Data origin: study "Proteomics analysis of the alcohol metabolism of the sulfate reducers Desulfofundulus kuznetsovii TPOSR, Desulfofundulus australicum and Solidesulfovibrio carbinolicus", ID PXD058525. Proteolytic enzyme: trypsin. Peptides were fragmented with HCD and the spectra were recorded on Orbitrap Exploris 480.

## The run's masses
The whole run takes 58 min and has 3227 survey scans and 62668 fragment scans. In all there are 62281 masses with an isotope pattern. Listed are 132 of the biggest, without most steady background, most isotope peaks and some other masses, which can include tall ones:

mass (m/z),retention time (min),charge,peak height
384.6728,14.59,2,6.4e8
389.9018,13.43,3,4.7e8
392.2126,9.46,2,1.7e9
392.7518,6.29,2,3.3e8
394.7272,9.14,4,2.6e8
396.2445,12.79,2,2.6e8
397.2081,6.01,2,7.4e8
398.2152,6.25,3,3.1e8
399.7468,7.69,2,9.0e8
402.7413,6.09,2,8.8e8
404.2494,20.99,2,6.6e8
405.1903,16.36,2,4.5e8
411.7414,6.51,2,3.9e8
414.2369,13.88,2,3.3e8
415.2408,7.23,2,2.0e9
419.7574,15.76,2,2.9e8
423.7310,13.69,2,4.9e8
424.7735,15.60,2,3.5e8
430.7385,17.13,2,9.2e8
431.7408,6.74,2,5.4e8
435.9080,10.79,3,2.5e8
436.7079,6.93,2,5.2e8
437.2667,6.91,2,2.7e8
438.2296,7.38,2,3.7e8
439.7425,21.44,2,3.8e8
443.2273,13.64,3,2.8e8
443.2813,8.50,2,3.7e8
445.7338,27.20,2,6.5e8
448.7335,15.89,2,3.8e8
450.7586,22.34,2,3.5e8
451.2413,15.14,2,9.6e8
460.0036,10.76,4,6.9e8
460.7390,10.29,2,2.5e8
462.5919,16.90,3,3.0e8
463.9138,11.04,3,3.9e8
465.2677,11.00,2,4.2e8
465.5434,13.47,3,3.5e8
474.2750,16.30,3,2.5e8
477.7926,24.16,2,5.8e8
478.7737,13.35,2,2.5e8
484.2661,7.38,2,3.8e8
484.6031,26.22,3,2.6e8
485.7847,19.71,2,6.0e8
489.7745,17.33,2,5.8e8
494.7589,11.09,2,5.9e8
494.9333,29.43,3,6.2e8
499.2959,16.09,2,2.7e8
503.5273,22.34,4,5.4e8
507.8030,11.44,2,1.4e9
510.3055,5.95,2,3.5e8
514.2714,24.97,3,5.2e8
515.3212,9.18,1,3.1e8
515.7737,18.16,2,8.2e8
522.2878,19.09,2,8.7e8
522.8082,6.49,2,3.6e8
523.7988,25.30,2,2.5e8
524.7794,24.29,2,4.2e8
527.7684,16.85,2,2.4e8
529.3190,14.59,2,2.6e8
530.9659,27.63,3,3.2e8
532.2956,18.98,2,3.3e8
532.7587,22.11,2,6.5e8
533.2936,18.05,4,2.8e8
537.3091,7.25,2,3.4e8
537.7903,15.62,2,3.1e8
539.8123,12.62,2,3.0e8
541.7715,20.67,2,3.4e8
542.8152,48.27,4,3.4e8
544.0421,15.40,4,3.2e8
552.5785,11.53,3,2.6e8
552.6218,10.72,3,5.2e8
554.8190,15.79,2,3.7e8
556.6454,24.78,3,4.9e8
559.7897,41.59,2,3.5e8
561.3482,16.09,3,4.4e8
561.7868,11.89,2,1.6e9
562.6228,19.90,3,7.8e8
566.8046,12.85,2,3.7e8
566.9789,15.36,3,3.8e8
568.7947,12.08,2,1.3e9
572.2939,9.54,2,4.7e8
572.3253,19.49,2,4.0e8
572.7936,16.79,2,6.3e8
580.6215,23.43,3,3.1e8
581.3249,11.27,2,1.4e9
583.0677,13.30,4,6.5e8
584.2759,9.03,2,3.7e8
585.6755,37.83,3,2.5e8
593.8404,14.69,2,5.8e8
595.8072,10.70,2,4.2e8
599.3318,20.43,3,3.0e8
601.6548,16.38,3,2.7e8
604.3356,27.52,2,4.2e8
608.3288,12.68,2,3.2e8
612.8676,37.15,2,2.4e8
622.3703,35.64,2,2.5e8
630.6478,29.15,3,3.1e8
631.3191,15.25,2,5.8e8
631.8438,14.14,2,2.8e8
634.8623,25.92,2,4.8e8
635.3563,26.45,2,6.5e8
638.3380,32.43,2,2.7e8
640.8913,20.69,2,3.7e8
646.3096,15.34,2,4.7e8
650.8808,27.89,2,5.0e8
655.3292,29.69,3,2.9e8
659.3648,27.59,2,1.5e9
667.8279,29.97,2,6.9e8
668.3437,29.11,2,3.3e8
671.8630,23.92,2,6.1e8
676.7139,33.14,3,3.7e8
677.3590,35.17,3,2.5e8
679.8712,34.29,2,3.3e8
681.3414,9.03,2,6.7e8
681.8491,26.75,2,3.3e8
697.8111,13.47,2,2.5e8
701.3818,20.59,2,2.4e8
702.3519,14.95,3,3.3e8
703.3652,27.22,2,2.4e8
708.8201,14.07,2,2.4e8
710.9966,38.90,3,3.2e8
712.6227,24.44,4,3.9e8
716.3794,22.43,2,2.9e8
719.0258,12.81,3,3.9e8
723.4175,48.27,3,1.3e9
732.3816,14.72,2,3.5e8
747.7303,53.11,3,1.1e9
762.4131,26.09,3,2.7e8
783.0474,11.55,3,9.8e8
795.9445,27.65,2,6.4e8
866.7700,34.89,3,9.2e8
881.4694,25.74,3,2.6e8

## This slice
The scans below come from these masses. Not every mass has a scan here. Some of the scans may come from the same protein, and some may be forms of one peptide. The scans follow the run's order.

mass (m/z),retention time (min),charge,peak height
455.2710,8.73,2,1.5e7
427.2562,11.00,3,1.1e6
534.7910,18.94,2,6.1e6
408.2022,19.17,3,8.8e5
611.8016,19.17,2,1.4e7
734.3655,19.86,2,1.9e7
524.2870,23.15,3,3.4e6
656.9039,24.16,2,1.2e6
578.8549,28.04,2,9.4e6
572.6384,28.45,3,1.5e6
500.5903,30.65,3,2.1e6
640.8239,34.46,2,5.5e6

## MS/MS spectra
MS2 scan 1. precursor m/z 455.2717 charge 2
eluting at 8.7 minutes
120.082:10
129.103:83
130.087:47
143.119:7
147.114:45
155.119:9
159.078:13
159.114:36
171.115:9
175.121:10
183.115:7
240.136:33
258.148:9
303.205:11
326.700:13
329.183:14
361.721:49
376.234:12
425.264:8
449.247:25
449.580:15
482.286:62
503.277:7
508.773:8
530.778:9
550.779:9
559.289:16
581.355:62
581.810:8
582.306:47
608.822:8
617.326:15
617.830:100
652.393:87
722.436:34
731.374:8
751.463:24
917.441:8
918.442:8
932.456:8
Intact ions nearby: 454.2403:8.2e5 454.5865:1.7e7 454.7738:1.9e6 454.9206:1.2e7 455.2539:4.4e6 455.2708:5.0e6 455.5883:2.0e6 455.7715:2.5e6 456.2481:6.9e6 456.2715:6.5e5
Peak annotations: 175.121 -> y1, 425.264 -> y3, 482.286 -> y4, 581.355 -> y5, 652.393 -> y6, 326.700 -> y6^2, 751.463 -> y7, 376.234 -> y7^2, 159.078 -> b2, 258.148 -> b3, 329.183 -> b4, 240.136 -> b3-H2O
Likeliest peptide: GTVAVGHIR
ID confidence: 0.99
Source protein: Amidophosphoribosyltransferase (purF, A0A4P6HLS4, Solidesulfovibrio carbinolicus)

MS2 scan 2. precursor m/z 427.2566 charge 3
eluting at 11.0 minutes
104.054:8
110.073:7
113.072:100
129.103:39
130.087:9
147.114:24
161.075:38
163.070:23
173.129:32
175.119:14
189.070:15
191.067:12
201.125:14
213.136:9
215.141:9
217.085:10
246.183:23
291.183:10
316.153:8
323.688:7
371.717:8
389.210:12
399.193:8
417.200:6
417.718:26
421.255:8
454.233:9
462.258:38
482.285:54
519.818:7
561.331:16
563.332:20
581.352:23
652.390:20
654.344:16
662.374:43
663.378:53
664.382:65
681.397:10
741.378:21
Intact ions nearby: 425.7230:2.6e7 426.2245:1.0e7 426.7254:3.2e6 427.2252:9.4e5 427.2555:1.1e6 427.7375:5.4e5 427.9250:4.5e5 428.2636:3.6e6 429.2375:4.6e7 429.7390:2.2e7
Compared with scan 1, the neutral mass is about 370.22 Da heavier. Recurring here: that scan's y1, y4, y5 and y6.
Peak annotations: 175.119 -> y1, 213.136 -> y3^2, 482.285 -> y4, 581.352 -> y5, 291.183 -> y5^2, 652.390 -> y6, 681.397 -> b7-H2O, 215.141 -> a2, 421.255 -> prec-H2O^3, 110.073 -> Imm-H
Likeliest peptide: ELKGTVAVGHIR
ID confidence: 0.90
Source protein: Amidophosphoribosyltransferase (purF, A0A4P6HLS4, Solidesulfovibrio carbinolicus)

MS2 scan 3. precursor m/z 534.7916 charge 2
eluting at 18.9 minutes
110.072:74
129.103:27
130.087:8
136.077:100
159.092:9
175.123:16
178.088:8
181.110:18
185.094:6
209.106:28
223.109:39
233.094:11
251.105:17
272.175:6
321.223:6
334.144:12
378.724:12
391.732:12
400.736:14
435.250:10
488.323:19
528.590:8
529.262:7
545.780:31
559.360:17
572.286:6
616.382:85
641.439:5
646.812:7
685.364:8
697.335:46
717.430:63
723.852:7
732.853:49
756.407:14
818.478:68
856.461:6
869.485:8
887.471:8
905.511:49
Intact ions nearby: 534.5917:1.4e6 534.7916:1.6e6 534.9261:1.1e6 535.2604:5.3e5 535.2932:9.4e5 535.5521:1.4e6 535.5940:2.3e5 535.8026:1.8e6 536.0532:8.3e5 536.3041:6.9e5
Peak annotations: 175.123 -> y1, 488.323 -> y4, 559.360 -> y5, 616.382 -> y6, 717.430 -> y7, 818.478 -> y8, 905.511 -> y9, 251.105 -> b2, 400.736 -> y8-H2O^2, 233.094 -> b2-H2O, 334.144 -> b3-H2O, 223.109 -> a2, 136.077 -> Imm-Y
Likeliest peptide: YSTTGASLLR
ID confidence: 0.99
Source protein: Amidophosphoribosyltransferase (purF, A0A4P6HLS4, Solidesulfovibrio carbinolicus)

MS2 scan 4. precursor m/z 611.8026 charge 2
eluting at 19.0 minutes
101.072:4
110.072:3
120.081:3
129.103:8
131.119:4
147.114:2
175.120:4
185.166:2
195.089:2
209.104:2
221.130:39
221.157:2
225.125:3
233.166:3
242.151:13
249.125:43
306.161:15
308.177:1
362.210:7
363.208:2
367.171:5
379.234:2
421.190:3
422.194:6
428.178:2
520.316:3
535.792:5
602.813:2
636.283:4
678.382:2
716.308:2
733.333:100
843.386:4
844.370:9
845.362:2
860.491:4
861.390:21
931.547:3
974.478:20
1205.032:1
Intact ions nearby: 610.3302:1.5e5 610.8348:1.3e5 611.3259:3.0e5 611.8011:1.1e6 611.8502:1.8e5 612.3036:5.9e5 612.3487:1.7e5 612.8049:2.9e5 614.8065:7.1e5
Peak annotations: 175.120 -> y1, 306.161 -> y2, 421.190 -> y3, 636.283 -> y5, 733.333 -> y6, 367.171 -> y6^2, 861.390 -> y7, 974.478 -> y8, 249.125 -> b2, 362.210 -> b3, 716.308 -> y6-NH3, 843.386 -> y7-H2O, 844.370 -> y7-NH3, 422.194 -> y7-H2O^2, 221.130 -> a2, 242.151 -> int(IQ), 428.178 -> int(PSQD), 101.072 -> Imm-Q, 120.081 -> Imm-F
Likeliest peptide: TFIQPSQDMR
ID confidence: 0.99
Source protein: Amidophosphoribosyltransferase (purF, A0A4P6HLS4, Solidesulfovibrio carbinolicus)

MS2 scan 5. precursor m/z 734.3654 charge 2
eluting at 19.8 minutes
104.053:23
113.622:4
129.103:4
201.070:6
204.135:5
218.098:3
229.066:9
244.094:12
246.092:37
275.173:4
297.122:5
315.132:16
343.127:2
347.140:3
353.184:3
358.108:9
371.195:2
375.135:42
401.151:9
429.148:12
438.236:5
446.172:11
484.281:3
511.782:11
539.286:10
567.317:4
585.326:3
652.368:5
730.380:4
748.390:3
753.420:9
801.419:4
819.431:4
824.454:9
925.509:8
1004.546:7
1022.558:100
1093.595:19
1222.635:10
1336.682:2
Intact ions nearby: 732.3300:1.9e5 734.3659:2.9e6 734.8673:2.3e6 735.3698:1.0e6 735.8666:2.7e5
Peak annotations: 204.135 -> y2, 275.173 -> y3, 438.236 -> y4, 539.286 -> y5, 652.368 -> y6, 753.420 -> y7, 824.454 -> y8, 925.509 -> y9, 1022.558 -> y10, 511.782 -> y10^2, 1093.595 -> y11, 1222.635 -> y12, 1336.682 -> y13, 246.092 -> b2, 375.135 -> b3, 446.172 -> b4, 129.103 -> y1-H2O, 1004.546 -> y10-H2O, 229.066 -> b2-NH3, 358.108 -> b3-NH3, 429.148 -> b4-NH3, 218.098 -> a2, 347.140 -> a3, 244.094 -> int(NE), 297.122 -> int(NEA-H2O), 315.132 -> int(NEA), 371.195 -> int(PTAT), 484.281 -> int(PTATL), 585.326 -> int(PTATLT), 104.053 -> Imm-M
Likeliest peptide: MNEAPTATLTYAGK
ID confidence: 0.99
Source protein: Citrate synthase (gltA, A0A4P6HN22, Solidesulfovibrio carbinolicus)

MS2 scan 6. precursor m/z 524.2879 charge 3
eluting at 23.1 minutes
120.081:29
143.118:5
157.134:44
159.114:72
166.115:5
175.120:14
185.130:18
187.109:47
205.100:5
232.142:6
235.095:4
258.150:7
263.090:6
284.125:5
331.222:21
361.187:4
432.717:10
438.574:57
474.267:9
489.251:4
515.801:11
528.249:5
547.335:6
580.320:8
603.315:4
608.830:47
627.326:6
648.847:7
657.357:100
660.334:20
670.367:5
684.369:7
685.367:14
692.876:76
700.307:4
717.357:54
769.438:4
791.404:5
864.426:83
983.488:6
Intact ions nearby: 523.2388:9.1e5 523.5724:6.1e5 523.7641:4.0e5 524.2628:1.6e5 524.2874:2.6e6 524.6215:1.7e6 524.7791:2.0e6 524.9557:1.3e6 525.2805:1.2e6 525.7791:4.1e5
Peak annotations: 175.120 -> y1, 331.222 -> y2, 166.115 -> y2^2, 515.801 -> y8^2, 580.320 -> y9^2, 608.830 -> y10^2, 657.357 -> y11^2, 438.574 -> y11^3, 692.876 -> y12^2, 187.109 -> b2, 258.150 -> b3, 670.367 -> y5-NH3, 769.438 -> y6-NH3, 648.847 -> y11-NH3^2, 684.369 -> y12-NH3^2, 159.114 -> a2, 284.125 -> int(PGE), 528.249 -> int(PGEML)
Likeliest peptide: SVAPGEMLVIQDRR
ID confidence: 0.99
Source protein: Amidophosphoribosyltransferase (purF, A0A4P6HLS4, Solidesulfovibrio carbinolicus)
Further peaks fit a co-eluting peptide: AIFGGEIEGR/2 at m/z 524.78, with 185.130 -> b2, 232.142 -> y2, 361.187 -> y3, 474.267 -> y4, 603.315 -> y5, 660.334 -> y6, 717.357 -> y7, 864.426 -> y8

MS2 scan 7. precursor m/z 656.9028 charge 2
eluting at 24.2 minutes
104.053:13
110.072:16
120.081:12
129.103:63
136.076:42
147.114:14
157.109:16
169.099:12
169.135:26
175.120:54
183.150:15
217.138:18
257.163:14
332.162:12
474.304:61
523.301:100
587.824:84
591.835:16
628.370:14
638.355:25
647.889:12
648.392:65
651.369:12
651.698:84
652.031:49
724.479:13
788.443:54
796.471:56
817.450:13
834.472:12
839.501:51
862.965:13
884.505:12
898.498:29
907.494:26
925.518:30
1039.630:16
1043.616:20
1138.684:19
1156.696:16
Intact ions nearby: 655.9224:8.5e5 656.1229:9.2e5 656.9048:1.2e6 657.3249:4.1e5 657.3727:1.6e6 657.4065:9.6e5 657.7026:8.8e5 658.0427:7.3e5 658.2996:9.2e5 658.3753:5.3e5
Peak annotations: 175.120 -> y1, 474.304 -> y4, 817.450 -> y7, 1043.616 -> y9, 1156.696 -> y10, 724.479 -> b6, 839.501 -> b7, 1039.630 -> b9, 1138.684 -> b10, 157.109 -> y1-H2O, 257.163 -> y2-NH3, 647.889 -> prec-H2O^2, 648.392 -> prec-NH3^2
Likeliest peptide: RILIVEDSIVR
ID confidence: 0.99
Source protein: Amidophosphoribosyltransferase (purF, A0A4P6HLS4, Solidesulfovibrio carbinolicus)

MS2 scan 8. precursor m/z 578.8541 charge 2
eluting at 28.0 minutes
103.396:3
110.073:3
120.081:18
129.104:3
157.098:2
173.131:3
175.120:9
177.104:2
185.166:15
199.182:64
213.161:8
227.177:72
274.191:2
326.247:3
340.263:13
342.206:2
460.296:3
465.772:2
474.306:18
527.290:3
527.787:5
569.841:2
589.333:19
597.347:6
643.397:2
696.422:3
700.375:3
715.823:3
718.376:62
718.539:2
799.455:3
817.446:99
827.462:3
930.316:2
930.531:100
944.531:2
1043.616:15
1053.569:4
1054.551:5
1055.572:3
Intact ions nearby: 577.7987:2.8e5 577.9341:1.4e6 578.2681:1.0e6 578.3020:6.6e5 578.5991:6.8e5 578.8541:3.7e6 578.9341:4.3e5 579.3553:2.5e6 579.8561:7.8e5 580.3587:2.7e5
Against scan 7, the neutral mass is about 156.10 Da lighter. The peaks in common include that scan's y1, y4, y7 and y9.
Peak annotations: 175.120 -> y1, 274.191 -> y2, 474.306 -> y4, 589.333 -> y5, 718.376 -> y6, 817.446 -> y7, 930.531 -> y8, 465.772 -> y8^2, 1043.616 -> y9, 227.177 -> b2, 340.263 -> b3, 199.182 -> a2, 185.166 -> int(IV-CO), 213.161 -> int(IV), 326.247 -> int(LIV), 342.206 -> int(IVE)
Likeliest peptide: ILIVEDSIVR
ID confidence: 0.99
Source protein: Amidophosphoribosyltransferase (purF, A0A4P6HLS4, Solidesulfovibrio carbinolicus)

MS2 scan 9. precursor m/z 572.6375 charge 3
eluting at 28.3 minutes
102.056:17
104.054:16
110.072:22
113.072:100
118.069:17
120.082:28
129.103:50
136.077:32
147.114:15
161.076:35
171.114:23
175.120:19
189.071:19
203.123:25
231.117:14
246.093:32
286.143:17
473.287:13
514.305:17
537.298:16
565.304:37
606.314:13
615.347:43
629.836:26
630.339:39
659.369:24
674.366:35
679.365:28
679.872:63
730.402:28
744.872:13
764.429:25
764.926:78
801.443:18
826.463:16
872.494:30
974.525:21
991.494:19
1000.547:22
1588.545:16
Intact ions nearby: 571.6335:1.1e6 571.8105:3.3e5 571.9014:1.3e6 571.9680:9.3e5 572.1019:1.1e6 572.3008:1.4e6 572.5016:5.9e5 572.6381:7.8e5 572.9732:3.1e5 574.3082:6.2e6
Peak annotations: 147.114 -> y1, 826.463 -> y7, 629.836 -> y11^2, 679.365 -> y12^2, 764.429 -> y14^2, 189.071 -> b2, 246.093 -> b3, 129.103 -> y1-H2O, 161.076 -> a2, 286.143 -> int(VAD), 102.056 -> Imm-E, 104.054 -> Imm-M, 110.072 -> Imm-H, 120.082 -> Imm-F, 630.339 -> y11^2+i
Likeliest peptide: GMGLVADVFSERHLGK
ID confidence: 0.90
Source protein: Amidophosphoribosyltransferase (purF, A0A4P6HLS4, Solidesulfovibrio carbinolicus)

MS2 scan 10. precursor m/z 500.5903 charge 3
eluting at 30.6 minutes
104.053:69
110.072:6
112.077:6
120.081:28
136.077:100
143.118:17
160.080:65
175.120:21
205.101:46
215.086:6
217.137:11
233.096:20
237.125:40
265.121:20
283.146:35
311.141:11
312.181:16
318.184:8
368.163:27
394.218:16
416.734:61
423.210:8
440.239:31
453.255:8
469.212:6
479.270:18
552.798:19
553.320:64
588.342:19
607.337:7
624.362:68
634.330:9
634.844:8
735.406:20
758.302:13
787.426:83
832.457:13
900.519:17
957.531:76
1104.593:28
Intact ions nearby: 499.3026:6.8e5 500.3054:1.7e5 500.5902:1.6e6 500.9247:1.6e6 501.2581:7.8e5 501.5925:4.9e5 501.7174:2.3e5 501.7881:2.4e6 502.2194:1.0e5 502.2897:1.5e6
Peak annotations: 175.120 -> y1, 312.181 -> y2, 440.239 -> y3, 553.320 -> y4, 624.362 -> y5, 787.426 -> y6, 394.218 -> y6^2, 900.519 -> y7, 957.531 -> y8, 479.270 -> y8^2, 1104.593 -> y9, 552.798 -> y9^2, 634.330 -> y10^2, 233.096 -> b2, 423.210 -> y3-NH3, 607.337 -> y5-NH3, 215.086 -> b2-H2O, 205.101 -> a2, 368.163 -> a3, 237.125 -> int(TY-CO), 265.121 -> int(TY), 283.146 -> int(YF-CO), 311.141 -> int(YF), 318.184 -> int(FGL), 469.212 -> int(TYFG), 104.053 -> Imm-M, 110.072 -> Imm-H, 120.081 -> Imm-F, 136.077 -> Imm-Y
Likeliest peptide: MTYFGLYALQHR
ID confidence: 0.99
Source protein: Amidophosphoribosyltransferase (purF, A0A4P6HLS4, Solidesulfovibrio carbinolicus)

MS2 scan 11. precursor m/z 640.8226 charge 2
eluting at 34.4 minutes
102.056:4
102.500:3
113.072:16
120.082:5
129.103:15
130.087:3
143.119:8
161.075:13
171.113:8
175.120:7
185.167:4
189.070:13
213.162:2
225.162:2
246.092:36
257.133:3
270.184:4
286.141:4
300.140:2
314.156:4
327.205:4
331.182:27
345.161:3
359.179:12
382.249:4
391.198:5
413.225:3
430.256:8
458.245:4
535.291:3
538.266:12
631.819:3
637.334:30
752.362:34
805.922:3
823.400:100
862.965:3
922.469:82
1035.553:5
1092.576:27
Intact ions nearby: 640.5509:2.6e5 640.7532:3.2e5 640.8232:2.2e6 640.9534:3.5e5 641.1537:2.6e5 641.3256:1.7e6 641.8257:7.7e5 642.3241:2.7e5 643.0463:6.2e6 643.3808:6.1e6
Relative to scan 9, this peptide measures about 435.26 Da lighter. The peaks in common include scan 9's b2 and b3. Shifted by that mass: that scan's y7 to 391.198 (y3 here).
Peak annotations: 175.120 -> y1, 391.198 -> y3, 538.266 -> y4, 637.334 -> y5, 752.362 -> y6, 823.400 -> y7, 922.469 -> y8, 1035.553 -> y9, 1092.576 -> y10, 189.070 -> b2, 246.092 -> b3, 359.179 -> b4, 458.245 -> b5, 161.075 -> a2, 331.182 -> a4, 631.819 -> prec-H2O^2, 143.119 -> int(GL-CO), 171.113 -> int(GL), 185.167 -> int(LV-CO), 213.162 -> int(LV), 270.184 -> int(GLV), 286.141 -> int(VAD), 102.056 -> Imm-E, 120.082 -> Imm-F
Likeliest peptide: GMGLVADVFSER
ID confidence: 0.99
Source protein: Amidophosphoribosyltransferase (purF, A0A4P6HLS4, Solidesulfovibrio carbinolicus)

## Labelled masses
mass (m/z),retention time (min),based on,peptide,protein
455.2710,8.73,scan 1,GTVAVGHIR,purF
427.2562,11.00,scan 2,ELKGTVAVGHIR,purF
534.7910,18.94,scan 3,YSTTGASLLR,purF
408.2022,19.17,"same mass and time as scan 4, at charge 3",TFIQPSQDMR,purF
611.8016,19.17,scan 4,TFIQPSQDMR,purF
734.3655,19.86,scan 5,MNEAPTATLTYAGK,gltA
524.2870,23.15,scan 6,SVAPGEMLVIQDRR,purF
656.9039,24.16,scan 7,RILIVEDSIVR,purF
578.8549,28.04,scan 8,ILIVEDSIVR,purF
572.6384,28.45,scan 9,GMGLVADVFSERHLGK,purF
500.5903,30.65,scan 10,MTYFGLYALQHR,purF
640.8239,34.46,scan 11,GMGLVADVFSER,purF

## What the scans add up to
- Scans 1, 2, 3, 4, 6, 7, 8, 9, 10 and 11: 10 peptides of Amidophosphoribosyltransferase (purF, A0A4P6HLS4, Solidesulfovibrio carbinolicus). These scans cover residues 20-31, 51-88, 214-227, 318-327 and 346-356 of its 471 residues.